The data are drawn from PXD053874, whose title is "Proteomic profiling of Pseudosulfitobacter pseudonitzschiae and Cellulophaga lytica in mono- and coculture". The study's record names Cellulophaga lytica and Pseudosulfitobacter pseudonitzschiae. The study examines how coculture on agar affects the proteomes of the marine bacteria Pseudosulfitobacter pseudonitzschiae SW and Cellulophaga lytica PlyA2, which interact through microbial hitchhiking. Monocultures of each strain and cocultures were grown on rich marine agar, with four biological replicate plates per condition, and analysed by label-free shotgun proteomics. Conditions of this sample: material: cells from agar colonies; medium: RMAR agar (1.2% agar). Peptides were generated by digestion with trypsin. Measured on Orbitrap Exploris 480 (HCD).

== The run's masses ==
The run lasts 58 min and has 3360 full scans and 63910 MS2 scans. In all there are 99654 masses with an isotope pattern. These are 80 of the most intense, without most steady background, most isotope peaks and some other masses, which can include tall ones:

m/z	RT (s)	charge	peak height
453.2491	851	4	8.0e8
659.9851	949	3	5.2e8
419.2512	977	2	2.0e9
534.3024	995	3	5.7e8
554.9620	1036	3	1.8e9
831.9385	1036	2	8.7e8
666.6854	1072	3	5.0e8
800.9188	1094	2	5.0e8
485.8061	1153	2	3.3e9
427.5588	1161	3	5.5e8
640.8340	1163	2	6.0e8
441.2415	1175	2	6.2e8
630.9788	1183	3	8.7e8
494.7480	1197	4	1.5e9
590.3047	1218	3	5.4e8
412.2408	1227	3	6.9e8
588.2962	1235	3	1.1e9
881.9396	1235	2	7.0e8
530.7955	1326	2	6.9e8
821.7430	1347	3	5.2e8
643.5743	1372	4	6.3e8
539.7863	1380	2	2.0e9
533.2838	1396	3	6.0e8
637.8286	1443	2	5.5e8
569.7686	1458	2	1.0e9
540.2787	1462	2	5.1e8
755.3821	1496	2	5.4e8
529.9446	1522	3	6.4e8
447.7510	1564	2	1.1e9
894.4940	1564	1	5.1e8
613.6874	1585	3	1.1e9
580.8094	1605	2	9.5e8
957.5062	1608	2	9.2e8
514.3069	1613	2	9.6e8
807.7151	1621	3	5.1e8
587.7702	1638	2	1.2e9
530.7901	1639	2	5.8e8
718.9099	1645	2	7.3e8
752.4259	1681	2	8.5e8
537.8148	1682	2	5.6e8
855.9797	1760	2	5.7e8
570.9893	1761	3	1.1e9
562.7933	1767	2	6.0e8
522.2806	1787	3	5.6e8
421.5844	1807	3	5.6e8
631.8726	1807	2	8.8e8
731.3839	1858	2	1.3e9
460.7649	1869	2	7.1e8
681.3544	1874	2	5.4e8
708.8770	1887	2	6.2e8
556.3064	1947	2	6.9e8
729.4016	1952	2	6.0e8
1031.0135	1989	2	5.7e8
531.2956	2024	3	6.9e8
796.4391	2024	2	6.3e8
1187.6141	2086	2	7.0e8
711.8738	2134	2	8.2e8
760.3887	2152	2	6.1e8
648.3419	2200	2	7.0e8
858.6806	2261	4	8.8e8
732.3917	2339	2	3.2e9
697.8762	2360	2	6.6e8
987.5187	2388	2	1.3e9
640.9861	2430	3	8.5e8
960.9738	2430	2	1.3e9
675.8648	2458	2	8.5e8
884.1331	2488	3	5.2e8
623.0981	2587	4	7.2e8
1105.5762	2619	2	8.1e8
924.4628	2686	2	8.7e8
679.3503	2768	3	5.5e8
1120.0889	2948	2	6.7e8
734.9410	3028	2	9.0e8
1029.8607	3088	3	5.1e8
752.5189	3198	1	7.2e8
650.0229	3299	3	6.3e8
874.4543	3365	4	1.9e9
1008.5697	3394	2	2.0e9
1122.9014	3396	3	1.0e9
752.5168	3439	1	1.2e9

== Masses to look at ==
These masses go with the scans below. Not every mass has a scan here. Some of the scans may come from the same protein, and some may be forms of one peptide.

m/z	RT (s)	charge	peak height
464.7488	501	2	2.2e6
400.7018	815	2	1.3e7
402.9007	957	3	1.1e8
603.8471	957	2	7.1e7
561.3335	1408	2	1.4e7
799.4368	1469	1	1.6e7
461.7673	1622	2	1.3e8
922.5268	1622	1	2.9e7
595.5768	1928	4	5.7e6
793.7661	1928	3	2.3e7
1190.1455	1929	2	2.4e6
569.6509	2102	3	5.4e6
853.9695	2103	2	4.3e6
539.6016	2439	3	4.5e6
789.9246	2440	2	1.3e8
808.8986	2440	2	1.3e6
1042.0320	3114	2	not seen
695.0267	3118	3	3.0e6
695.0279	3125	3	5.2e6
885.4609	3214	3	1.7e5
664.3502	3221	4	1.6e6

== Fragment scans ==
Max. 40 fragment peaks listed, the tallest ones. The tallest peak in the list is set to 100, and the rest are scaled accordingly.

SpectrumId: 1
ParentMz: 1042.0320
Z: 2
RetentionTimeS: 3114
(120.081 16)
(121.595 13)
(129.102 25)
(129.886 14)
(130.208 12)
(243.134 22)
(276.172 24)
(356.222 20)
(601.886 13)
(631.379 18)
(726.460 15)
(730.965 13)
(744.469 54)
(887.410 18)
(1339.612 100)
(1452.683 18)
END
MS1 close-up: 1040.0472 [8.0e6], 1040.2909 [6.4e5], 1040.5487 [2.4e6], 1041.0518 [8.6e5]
Fragment ions:
  1339.612 y11
  1452.683 y12 +L
  243.134 b2 +LE
  356.222 b3 +L
  631.379 b5 +FK
  744.469 b6 +L
  129.102 y1-H2O
  726.460 b6-H2O
  276.172 int. FK
  120.081 imm(F)
Peptide matches: {"LELFKLPDFINTMMENK": "fairly high"}
From: 3-hydroxyacyl-CoA dehydrogenase NAD-binding protein (Celly_2545, F0RIL8)

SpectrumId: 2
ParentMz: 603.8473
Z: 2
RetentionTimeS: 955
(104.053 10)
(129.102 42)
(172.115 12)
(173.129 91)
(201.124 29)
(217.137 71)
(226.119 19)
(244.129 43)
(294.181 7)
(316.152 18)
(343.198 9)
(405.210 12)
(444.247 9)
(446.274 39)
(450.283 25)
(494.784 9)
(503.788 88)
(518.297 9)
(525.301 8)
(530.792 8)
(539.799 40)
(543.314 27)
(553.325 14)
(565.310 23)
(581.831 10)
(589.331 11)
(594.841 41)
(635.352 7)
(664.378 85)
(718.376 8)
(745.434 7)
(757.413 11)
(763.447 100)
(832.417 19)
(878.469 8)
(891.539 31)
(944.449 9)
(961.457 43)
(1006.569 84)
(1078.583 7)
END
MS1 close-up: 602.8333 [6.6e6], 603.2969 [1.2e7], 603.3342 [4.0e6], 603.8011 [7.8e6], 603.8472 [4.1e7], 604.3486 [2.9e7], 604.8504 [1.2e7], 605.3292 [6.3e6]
Fragment ions:
  294.181 y2 +FK
  450.283 y3 +R
  565.310 y4 +D
  664.378 y5 +V
  763.447 y6 +V
  891.539 y7 +K
  446.274 y7²⁺
  1006.569 y8 +D
  503.788 y8²⁺
  553.325 y9²⁺ +V
  201.124 b2 +TV
  316.152 b3 +D
  444.247 b4 +K
  543.314 b5 +V
  757.413 b7 +VD
  530.792 b9²⁺ +RF
  129.102 y1-H2O
  745.434 y6-H2O
  494.784 y8-H2O²⁺
  525.301 b5-H2O
  173.129 a2
  594.841 precursor-H2O²⁺
  244.129 int. DK
  343.198 int. VDK
Peptide matches: {"TVDKVVDRFK": "high"}
From: 3-hydroxyacyl-CoA dehydrogenase NAD-binding protein (Celly_2545, F0RIL8)
Looks chimeric with: MIENEALNGSK/2 at m/z 603.30, with y4 405.210, y5 518.297, y6 589.331, y7 718.376, y8 832.417, y9 961.457

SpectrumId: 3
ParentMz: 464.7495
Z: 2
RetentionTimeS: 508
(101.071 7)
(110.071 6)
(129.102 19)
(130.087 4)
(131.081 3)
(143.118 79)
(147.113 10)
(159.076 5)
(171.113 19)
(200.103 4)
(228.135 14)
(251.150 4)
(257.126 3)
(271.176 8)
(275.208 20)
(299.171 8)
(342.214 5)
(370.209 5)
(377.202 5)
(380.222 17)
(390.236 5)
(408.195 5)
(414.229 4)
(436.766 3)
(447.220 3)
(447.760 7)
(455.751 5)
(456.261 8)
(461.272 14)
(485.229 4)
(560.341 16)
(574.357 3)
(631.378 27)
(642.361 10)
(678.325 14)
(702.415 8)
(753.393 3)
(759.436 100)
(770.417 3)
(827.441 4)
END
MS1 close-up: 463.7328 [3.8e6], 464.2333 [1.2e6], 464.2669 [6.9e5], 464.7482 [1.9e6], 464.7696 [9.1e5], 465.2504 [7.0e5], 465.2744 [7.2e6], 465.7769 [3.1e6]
Fragment ions:
  147.113 y1 +K
  275.208 y2 +K
  642.361 y5 +GFY
  770.417 y6 +Q
  827.441 y7 +G
  159.076 b2 +TG
  129.102 y1-H2O
  130.087 y1-NH3
  753.393 y6-NH3
  377.202 y6-NH3²⁺
  131.081 a2
  101.071 imm(Q)
Peptide matches: {"TGQGFYKK": "high"}
From: 3-hydroxyacyl-CoA dehydrogenase NAD-binding protein (Celly_2545, F0RIL8)
Looks chimeric with: GIGAAVADKK/2 at m/z 465.27, with b2 171.113, b3 228.135, b4 299.171, b5 370.209, y3 390.236, y4 461.272, y5 560.341, y6 631.378, y7 702.415, y8 759.436

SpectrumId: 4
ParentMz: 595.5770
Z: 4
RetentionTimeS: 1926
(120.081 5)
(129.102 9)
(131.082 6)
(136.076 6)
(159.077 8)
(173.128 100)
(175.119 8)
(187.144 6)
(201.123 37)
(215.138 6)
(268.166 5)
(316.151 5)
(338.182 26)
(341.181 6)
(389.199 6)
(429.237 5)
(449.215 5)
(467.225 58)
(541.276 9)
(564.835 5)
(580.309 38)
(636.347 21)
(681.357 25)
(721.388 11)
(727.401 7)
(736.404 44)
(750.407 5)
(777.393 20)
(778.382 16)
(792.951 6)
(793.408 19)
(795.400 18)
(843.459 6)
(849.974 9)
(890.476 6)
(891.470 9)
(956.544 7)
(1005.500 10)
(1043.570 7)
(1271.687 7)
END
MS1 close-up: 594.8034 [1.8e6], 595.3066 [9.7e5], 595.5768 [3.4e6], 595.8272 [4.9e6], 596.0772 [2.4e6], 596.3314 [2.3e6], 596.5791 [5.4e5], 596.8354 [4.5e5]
Fragment ions:
  175.119 y1 +R
  338.182 y2 +Y
  467.225 y3 +E
  580.309 y4 +L
  681.357 y5 +T
  341.181 y5²⁺
  795.400 y6 +N
  201.123 b2 +TV
  1043.570 b10
  736.404 b14²⁺
  792.951 b15²⁺ +L
  849.974 b16²⁺ +N
  449.215 y3-H2O
  777.393 y6-H2O
  389.199 y6-H2O²⁺
  890.476 y7-H2O
  1005.500 y8-H2O
  727.401 b14-H2O²⁺
  173.128 a2
  131.082 int. SA-CO
  159.077 int. SA
  187.144 int. TL-CO
  215.138 int. TL
  316.151 int. SLD
  429.237 int. LSLD
  136.076 imm(Y)
Peptide matches: {"TVSAEGKKEILSLDLNTLEYR": "fairly high"}
From: 3-hydroxyacyl-CoA dehydrogenase NAD-binding protein (Celly_2545, F0RIL8)

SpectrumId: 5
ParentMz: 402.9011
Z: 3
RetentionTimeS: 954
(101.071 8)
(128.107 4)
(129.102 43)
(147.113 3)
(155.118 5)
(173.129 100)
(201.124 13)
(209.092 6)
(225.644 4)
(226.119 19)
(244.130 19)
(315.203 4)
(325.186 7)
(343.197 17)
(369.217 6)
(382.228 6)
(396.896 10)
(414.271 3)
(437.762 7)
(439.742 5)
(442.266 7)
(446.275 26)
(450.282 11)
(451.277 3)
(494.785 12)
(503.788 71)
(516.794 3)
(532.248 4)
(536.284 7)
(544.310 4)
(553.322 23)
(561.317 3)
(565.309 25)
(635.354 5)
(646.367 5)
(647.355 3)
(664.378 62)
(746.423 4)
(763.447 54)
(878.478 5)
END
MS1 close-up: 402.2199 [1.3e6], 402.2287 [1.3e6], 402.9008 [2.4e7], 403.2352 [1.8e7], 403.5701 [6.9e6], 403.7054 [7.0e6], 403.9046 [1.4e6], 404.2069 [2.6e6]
Same neutral mass as scan 2, at another charge and at about the same time. Shared peaks include that scan's b2, y3, y4, y5, y6, y7²⁺, y8²⁺ and y9²⁺.
Fragment ions:
  147.113 y1 +K
  450.282 y3 +RF
  225.644 y3²⁺
  565.309 y4 +D
  664.378 y5 +V
  763.447 y6 +V
  382.228 y6²⁺
  446.275 y7²⁺ +K
  503.788 y8²⁺ +D
  553.322 y9²⁺ +V
  369.217 y9³⁺
  201.124 b2 +TV
  129.102 y1-H2O
  646.367 y5-H2O
  647.355 y5-NH3
  746.423 y6-NH3
  437.762 y7-NH3²⁺
  494.785 y8-H2O²⁺
  173.129 a2
  396.896 precursor-H2O³⁺
  244.130 int. DK
  343.197 int. VDK
  442.266 int. VDKV
Peptide matches: {"TVDKVVDRFK": "high"}
From: 3-hydroxyacyl-CoA dehydrogenase NAD-binding protein (Celly_2545, F0RIL8)

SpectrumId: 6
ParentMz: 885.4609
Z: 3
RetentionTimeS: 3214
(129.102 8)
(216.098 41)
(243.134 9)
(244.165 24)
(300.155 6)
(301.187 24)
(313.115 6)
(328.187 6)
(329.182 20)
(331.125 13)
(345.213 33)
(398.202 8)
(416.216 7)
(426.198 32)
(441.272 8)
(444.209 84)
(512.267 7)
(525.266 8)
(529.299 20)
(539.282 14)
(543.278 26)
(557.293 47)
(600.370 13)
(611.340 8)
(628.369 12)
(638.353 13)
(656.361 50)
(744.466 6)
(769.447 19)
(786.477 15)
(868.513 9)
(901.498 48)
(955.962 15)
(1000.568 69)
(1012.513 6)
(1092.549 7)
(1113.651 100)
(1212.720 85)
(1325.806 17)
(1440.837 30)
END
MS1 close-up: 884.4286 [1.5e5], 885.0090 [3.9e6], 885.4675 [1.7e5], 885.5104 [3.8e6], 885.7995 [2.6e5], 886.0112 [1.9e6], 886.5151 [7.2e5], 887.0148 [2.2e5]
Fragment ions:
  1092.549 y9
  955.962 y16²⁺
  1012.513 y17²⁺ +L
  243.134 b2 +LE
  744.466 b6
  129.102 y1-H2O
Peptide matches: {"LELFKLPDFINTMMENKWLGSK": "low"}
From: 3-hydroxyacyl-CoA dehydrogenase NAD-binding protein (Celly_2545, F0RIL8), if the peptide is right
Looks chimeric with: SGAIDIVIVDSVAALTPK/2 at m/z 885.01, with b3 216.098, y2 244.165, b4 329.182, y3 345.213, b5 444.209, b6 557.293, y6 600.370, b7 656.361, b8 769.447, y8 786.477, b9 868.513, y9 901.498, y10 1000.568, y11 1113.651, y12 1212.720, y13 1325.806, y14 1440.837

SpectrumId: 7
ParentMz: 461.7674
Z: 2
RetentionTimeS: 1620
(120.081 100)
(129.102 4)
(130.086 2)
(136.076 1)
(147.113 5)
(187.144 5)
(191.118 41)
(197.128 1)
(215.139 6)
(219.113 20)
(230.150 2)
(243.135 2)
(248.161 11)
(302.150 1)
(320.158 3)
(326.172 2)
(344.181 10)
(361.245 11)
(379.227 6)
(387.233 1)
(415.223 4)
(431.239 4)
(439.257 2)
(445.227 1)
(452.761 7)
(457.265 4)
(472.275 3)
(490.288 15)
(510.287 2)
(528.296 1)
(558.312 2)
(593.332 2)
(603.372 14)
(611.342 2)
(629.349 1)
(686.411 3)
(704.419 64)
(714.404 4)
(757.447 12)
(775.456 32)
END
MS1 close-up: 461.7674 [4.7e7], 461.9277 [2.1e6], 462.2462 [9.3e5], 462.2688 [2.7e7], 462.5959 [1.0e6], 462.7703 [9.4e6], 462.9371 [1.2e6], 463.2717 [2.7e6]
Fragment ions:
  147.113 y1 +K
  248.161 y2 +T
  361.245 y3 +L
  490.288 y4 +E
  603.372 y5 +L
  704.419 y6 +T
  775.456 y7 +A
  219.113 b2 +FA
  320.158 b3 +T
  129.102 y1-H2O
  130.086 y1-NH3
  230.150 y2-H2O
  472.275 y4-H2O
  686.411 y6-H2O
  757.447 y7-H2O
  379.227 y7-H2O²⁺
  302.150 b3-H2O
  191.118 a2
  452.761 precursor-H2O²⁺
  187.144 int. TL-CO
  197.128 int. TL-H2O
  215.139 int. TL
  243.135 int. LE
  326.172 int. TLE-H2O
  344.181 int. TLE
  457.265 int. TLEL
  120.081 imm(F)
Peptide matches: {"FATLELTK": "high"}
From: 3-hydroxyacyl-CoA dehydrogenase NAD-binding protein (Celly_2545, F0RIL8)

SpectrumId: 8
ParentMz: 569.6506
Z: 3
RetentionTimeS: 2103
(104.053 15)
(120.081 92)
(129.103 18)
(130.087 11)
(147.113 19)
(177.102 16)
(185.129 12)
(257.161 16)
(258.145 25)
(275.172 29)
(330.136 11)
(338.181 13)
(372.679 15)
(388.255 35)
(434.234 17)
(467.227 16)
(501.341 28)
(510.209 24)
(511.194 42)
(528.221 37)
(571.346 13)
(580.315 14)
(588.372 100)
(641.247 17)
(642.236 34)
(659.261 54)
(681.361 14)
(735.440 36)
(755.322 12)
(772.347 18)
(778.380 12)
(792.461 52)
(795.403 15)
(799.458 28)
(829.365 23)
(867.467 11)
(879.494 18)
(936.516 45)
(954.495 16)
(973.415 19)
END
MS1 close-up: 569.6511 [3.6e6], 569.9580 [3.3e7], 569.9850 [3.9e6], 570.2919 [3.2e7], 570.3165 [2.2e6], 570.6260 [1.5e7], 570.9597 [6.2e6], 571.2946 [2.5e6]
Compared with scan 4, the neutral mass is about 672.35 Da lighter. The peaks in common include scan 4's y2, y3, y4, y5 and y6.
Fragment ions:
  338.181 y2 +YR
  467.227 y3 +E
  580.315 y4 +L
  681.361 y5 +T
  795.403 y6 +N
  258.145 b2 +KE
  571.346 b5 +ILS
  799.458 b7 +LD
  778.380 y6-NH3
Peptide matches: {"KEILSLDLNTLEYR": "fairly high"}
From: 3-hydroxyacyl-CoA dehydrogenase NAD-binding protein (Celly_2545, F0RIL8)
Looks chimeric with: QFHDMLGSGFSLIQK/3 at m/z 569.96, with y1 147.113, y2 275.172, y3 388.255, y4 501.341, b4 528.221, y5 588.372, b5 659.261, y6 735.440, b6 772.347, y7 792.461, b7 829.365, y8 879.494, y9 936.516

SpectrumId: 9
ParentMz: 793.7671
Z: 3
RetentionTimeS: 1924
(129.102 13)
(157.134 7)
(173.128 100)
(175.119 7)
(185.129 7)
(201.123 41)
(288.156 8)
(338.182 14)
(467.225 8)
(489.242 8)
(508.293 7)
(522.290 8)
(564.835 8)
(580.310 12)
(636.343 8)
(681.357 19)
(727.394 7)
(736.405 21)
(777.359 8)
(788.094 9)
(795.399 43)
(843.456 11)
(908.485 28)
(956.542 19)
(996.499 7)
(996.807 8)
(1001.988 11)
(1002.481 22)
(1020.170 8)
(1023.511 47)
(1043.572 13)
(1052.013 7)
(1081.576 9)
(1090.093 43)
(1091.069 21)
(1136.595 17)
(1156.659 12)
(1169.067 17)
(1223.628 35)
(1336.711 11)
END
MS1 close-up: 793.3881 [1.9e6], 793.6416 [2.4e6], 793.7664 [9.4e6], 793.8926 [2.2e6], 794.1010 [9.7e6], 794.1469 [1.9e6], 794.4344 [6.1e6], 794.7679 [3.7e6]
Same neutral mass as scan 4, at another charge and at about the same time. Shared peaks include that scan's b10, b14²⁺, y1, y2, y3, y4, y5 and y6.
Fragment ions:
  175.119 y1 +R
  338.182 y2 +Y
  467.225 y3 +E
  580.310 y4 +L
  681.357 y5 +T
  795.399 y6 +N
  908.485 y7 +L
  1023.511 y8 +D
  1136.595 y9 +L
  1223.628 y10 +S
  1336.711 y11 +L
  1090.093 y19²⁺
  201.123 b2 +TV
  288.156 b3 +S
  1043.572 b10
  522.290 b10²⁺
  1156.659 b11 +L
  736.405 b14²⁺ +SLD
  1081.576 y19-NH3²⁺
  727.394 b14-H2O²⁺
  173.128 a2
  788.094 precursor-NH3³⁺
Peptide matches: {"TVSAEGKKEILSLDLNTLEYR": "high"}
From: 3-hydroxyacyl-CoA dehydrogenase NAD-binding protein (Celly_2545, F0RIL8)

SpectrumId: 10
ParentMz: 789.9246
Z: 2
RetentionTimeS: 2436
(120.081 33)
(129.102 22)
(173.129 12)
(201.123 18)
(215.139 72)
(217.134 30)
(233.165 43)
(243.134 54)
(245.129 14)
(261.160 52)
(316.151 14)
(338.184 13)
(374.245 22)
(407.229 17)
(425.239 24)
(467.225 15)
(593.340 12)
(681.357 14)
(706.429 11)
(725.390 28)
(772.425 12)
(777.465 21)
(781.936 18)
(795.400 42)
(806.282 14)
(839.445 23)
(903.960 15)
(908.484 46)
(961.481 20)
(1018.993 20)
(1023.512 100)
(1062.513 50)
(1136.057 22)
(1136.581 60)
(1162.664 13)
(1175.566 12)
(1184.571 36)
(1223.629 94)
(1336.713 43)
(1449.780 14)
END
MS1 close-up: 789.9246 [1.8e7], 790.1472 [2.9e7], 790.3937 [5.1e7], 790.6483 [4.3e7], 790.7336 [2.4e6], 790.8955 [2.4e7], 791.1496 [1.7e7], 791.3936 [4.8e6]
Compared with scan 8, the neutral mass is about 128.10 Da lighter. Recurring here: scan 8's y2, y3, y5 and y6.
Fragment ions:
  338.184 y2 +YR
  467.225 y3 +E
  681.357 y5 +TL
  795.400 y6 +N
  908.484 y7 +L
  1023.512 y8 +D
  1223.629 y10 +SL
  1336.713 y11 +L
  243.134 b2 +EI
  425.239 b4-H2O
  215.139 a2
  173.129 int. LS-CO
  201.123 int. LS
  316.151 int. SLD
Peptide matches: {"EILSLDLNTLEYR": "high"}
From: 3-hydroxyacyl-CoA dehydrogenase NAD-binding protein (Celly_2545, F0RIL8)

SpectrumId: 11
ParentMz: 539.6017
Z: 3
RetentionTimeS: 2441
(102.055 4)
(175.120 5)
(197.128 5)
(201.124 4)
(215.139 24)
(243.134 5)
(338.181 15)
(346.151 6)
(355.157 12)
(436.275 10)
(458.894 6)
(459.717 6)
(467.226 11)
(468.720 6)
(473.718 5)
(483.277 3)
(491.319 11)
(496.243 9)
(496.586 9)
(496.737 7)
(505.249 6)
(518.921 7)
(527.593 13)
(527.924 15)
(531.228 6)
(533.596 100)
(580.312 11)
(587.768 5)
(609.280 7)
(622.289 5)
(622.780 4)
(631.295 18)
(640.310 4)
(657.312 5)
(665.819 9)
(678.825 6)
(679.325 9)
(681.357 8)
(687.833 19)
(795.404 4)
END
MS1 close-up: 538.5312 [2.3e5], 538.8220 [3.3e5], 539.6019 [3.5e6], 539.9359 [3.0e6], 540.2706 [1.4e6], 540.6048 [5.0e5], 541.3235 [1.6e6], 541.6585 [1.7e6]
Against scan 10, this peptide measures about 37.95 Da heavier. Shared peaks include that scan's b2, y2, y3, y5 and y6.
Fragment ions:
  175.120 y1 +R
  338.181 y2 +Y
  467.226 y3 +E
  580.312 y4 +L
  681.357 y5 +T
  795.404 y6 +N
  531.228 y8²⁺ +D[Cation:Ca]L
  587.768 y9²⁺ +L
  631.295 y10²⁺ +S
  687.833 y11²⁺ +L
  458.894 y11³⁺
  496.586 y12³⁺ +I
  243.134 b2 +EI
  622.289 y10-H2O²⁺
  622.780 y10-NH3²⁺
  678.825 y11-H2O²⁺
  679.325 y11-NH3²⁺
  102.055 a1
  215.139 a2
  533.596 precursor-H2O³⁺
  201.124 int. LS
Peptide matches: {"EILSLDLNTLEYR + a calcium ion in place of two protons (+37.947 Da) (site open)": "fairly high"}
From: 3-hydroxyacyl-CoA dehydrogenase NAD-binding protein (Celly_2545, F0RIL8)

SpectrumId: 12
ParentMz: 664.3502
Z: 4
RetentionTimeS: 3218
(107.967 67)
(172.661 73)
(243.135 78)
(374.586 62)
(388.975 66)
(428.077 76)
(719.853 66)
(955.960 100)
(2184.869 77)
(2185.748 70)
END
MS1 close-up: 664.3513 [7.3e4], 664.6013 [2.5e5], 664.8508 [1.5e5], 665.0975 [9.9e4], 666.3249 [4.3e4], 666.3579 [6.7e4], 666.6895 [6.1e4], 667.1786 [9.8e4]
Fragment ions:
  719.853 y12²⁺
  955.960 y16²⁺
  243.135 b2 +LE
Peptide matches: {"LELFKLPDFINTMMENKWLGSK": "low"}
From: 3-hydroxyacyl-CoA dehydrogenase NAD-binding protein (Celly_2545, F0RIL8), if the peptide is right

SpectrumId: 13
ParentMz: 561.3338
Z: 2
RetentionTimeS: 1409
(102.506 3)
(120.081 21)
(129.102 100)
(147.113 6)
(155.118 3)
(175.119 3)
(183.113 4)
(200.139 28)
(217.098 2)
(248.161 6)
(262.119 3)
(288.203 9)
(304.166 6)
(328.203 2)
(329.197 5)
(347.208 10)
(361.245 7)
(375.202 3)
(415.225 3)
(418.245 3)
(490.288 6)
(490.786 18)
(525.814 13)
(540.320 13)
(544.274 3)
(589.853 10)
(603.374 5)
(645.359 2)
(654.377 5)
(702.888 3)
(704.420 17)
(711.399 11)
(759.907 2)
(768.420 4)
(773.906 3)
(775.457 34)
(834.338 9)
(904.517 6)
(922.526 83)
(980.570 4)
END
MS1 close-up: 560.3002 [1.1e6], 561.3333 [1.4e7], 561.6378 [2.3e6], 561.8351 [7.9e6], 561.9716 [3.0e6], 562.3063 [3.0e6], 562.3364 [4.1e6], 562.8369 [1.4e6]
Against scan 7, this peptide measures about 199.13 Da heavier. Recurring here: that scan's y1, y2, y3, y4, y5, y6 and y7. Moved by the same mass: scan 7's b2 to 418.245 (b4 here).
Fragment ions:
  147.113 y1 +K
  248.161 y2 +T
  361.245 y3 +L
  490.288 y4 +E
  603.374 y5 +L
  704.420 y6 +T
  775.457 y7 +A
  922.526 y8 +F
  525.814 y9²⁺ +K
  200.139 b2 +AK
  347.208 b3 +F
  418.245 b4 +A
  129.102 y1-H2O
  904.517 y8-H2O
  183.113 b2-NH3
  329.197 b3-H2O
  120.081 imm(F)
Peptide matches: {"AKFATLELTK": "high"}
From: 3-hydroxyacyl-CoA dehydrogenase NAD-binding protein (Celly_2545, F0RIL8)

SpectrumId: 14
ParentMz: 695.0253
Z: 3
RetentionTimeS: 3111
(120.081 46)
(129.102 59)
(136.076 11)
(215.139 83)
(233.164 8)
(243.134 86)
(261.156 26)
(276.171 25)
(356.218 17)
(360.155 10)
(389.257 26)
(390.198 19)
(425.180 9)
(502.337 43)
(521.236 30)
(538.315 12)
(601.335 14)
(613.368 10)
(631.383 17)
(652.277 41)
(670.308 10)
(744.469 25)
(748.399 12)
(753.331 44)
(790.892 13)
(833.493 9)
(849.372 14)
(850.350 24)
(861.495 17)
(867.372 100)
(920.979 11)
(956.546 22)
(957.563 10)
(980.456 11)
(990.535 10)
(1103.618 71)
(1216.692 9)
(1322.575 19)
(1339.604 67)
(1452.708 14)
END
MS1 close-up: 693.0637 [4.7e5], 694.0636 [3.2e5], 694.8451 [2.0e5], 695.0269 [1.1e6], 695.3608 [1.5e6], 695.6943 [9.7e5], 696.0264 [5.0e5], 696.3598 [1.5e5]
Same neutral mass as scan 1, in a different charge state and at about the same time. Shared peaks include that scan's b2, b3, b5, b6, y11 and y12.
Fragment ions:
  261.156 y2 +NK
  390.198 y3 +E
  521.236 y4 +M
  652.277 y5 +M
  753.331 y6 +T
  867.372 y7 +N
  980.456 y8 +I
  1339.604 y11 +PDF
  670.308 y11²⁺
  1452.708 y12 +L
  790.892 y13²⁺ +K
  920.979 y15²⁺ +LF
  243.134 b2 +LE
  356.218 b3 +L
  631.383 b5 +FK
  744.469 b6 +L
  956.546 b8 +PD
  1103.618 b9 +F
  1216.692 b10 +I
  129.102 y1-H2O
  849.372 y7-H2O
  850.350 y7-NH3
  425.180 y7-H2O²⁺
  1322.575 y11-NH3
  613.368 b5-H2O
  215.139 a2
  276.171 int. FK
  360.155 int. PDF
  389.257 int. LFK
  502.337 int. LFKL
  120.081 imm(F)
Peptide matches: {"LELFKLPDFINTMMENK": "high"}
From: 3-hydroxyacyl-CoA dehydrogenase NAD-binding protein (Celly_2545, F0RIL8)

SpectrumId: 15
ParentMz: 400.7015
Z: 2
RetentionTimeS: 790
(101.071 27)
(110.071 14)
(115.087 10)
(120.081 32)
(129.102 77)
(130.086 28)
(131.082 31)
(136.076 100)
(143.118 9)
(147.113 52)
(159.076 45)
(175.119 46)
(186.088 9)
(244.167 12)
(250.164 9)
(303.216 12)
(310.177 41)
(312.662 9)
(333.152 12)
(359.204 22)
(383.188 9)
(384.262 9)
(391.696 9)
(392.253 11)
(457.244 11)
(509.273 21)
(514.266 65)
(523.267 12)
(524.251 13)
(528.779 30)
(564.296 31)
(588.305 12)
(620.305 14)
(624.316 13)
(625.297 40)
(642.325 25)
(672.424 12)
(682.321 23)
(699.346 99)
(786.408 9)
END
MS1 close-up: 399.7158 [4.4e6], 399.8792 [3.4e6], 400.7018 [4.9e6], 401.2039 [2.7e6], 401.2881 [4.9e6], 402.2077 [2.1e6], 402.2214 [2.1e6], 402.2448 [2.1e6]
Relative to scan 3, this peptide measures about 128.10 Da lighter. The peaks in common include that scan's b2 and y1. Moved by the same mass: scan 3's y5 to 514.266 (y4 here), y6 to 642.325 (y5 here), y7 to 699.346 (y6 here).
Fragment ions:
  147.113 y1 +K
  310.177 y2 +Y
  457.244 y3 +F
  514.266 y4 +G
  642.325 y5 +Q
  699.346 y6 +G
  159.076 b2 +TG
  129.102 y1-H2O
  130.086 y1-NH3
  625.297 y5-NH3
  682.321 y6-NH3
  131.082 a2
  391.696 precursor-H2O²⁺
  186.088 int. GQ
  101.071 imm(Q)
  120.081 imm(F)
  136.076 imm(Y)
Peptide matches: {"TGQGFYK": "high"}
From: 3-hydroxyacyl-CoA dehydrogenase NAD-binding protein (Celly_2545, F0RIL8)

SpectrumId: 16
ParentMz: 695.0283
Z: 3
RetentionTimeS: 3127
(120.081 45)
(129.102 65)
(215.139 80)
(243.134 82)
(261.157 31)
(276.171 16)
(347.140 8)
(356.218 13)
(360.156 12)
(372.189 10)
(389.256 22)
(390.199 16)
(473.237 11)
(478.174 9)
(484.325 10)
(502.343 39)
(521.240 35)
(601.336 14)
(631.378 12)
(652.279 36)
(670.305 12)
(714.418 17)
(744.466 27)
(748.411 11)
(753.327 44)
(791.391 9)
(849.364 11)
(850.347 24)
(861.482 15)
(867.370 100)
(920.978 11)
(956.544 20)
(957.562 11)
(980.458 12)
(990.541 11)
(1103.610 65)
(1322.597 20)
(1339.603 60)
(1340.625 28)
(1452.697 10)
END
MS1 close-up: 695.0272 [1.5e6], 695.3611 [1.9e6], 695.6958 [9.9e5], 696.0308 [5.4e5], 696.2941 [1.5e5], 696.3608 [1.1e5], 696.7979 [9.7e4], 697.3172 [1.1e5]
The same precursor as scan 14 and at about the same time. Recurring here: that scan's y5, y6, y7, y8, y11, y11²⁺, y12 and y15²⁺.
Fragment ions:
  261.157 y2 +NK
  390.199 y3 +E
  521.240 y4 +M
  652.279 y5 +M
  753.327 y6 +T
  867.370 y7 +N
  980.458 y8 +I
  1339.603 y11 +PDF
  670.305 y11²⁺
  1452.697 y12 +L
  920.978 y15²⁺ +LFK
  243.134 b2 +LE
  356.218 b3 +L
  631.378 b5 +FK
  744.466 b6 +L
  956.544 b8 +PD
  1103.610 b9 +F
  129.102 y1-H2O
  372.189 y3-H2O
  849.364 y7-H2O
  850.347 y7-NH3
  215.139 a2
  276.171 int. FK
  347.140 int. NTM
  360.156 int. PDF
  389.256 int. LFK
  473.237 int. LPDF
  120.081 imm(F)
Peptide matches: {"LELFKLPDFINTMMENK": "high"}
From: 3-hydroxyacyl-CoA dehydrogenase NAD-binding protein (Celly_2545, F0RIL8)

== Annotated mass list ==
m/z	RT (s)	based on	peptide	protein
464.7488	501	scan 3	TGQGFYKK	3-hydroxyacyl-CoA dehydrogenase NAD-binding protein (F0RIL8)
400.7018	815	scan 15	TGQGFYK	3-hydroxyacyl-CoA dehydrogenase NAD-binding protein (F0RIL8)
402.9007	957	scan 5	TVDKVVDRFK	3-hydroxyacyl-CoA dehydrogenase NAD-binding protein (F0RIL8)
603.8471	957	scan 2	TVDKVVDRFK	3-hydroxyacyl-CoA dehydrogenase NAD-binding protein (F0RIL8)
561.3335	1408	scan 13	AKFATLELTK	3-hydroxyacyl-CoA dehydrogenase NAD-binding protein (F0RIL8)
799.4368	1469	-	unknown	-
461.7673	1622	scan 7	FATLELTK	3-hydroxyacyl-CoA dehydrogenase NAD-binding protein (F0RIL8)
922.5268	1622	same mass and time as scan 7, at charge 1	FATLELTK	3-hydroxyacyl-CoA dehydrogenase NAD-binding protein (F0RIL8)
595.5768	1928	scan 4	TVSAEGKKEILSLDLNTLEYR	3-hydroxyacyl-CoA dehydrogenase NAD-binding protein (F0RIL8)
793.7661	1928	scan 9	TVSAEGKKEILSLDLNTLEYR	3-hydroxyacyl-CoA dehydrogenase NAD-binding protein (F0RIL8)
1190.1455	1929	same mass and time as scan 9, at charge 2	TVSAEGKKEILSLDLNTLEYR	3-hydroxyacyl-CoA dehydrogenase NAD-binding protein (F0RIL8)
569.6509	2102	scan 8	KEILSLDLNTLEYR	3-hydroxyacyl-CoA dehydrogenase NAD-binding protein (F0RIL8)
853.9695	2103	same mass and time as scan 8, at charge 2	KEILSLDLNTLEYR	3-hydroxyacyl-CoA dehydrogenase NAD-binding protein (F0RIL8)
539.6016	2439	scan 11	EILSLDLNTLEYR with a calcium ion in place of two protons (+37.947 Da); the site is not settled	3-hydroxyacyl-CoA dehydrogenase NAD-binding protein (F0RIL8)
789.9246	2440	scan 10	EILSLDLNTLEYR	3-hydroxyacyl-CoA dehydrogenase NAD-binding protein (F0RIL8)
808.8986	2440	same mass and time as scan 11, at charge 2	EILSLDLNTLEYR with a calcium ion in place of two protons (+37.947 Da) (unlocalised)	3-hydroxyacyl-CoA dehydrogenase NAD-binding protein (F0RIL8)
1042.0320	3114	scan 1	LELFKLPDFINTMMENK	3-hydroxyacyl-CoA dehydrogenase NAD-binding protein (F0RIL8)
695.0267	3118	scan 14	LELFKLPDFINTMMENK	3-hydroxyacyl-CoA dehydrogenase NAD-binding protein (F0RIL8)
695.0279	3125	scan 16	LELFKLPDFINTMMENK	3-hydroxyacyl-CoA dehydrogenase NAD-binding protein (F0RIL8)
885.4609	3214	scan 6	LELFKLPDFINTMMENKWLGSK (uncertain)	3-hydroxyacyl-CoA dehydrogenase NAD-binding protein (F0RIL8), if the peptide is right
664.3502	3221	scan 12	LELFKLPDFINTMMENKWLGSK (uncertain)	3-hydroxyacyl-CoA dehydrogenase NAD-binding protein (F0RIL8), if the peptide is right

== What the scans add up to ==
- Scans 1, 2, 3, 4, 5, 7, 8, 9, 10, 11, 13, 14, 15 and 16: 9 peptides of 3-hydroxyacyl-CoA dehydrogenase NAD-binding protein (Celly_2545, F0RIL8). These scans cover residues 279-295, 301-329 and 334-353 of its 801 residues. Scans 6 and 12 may belong here too.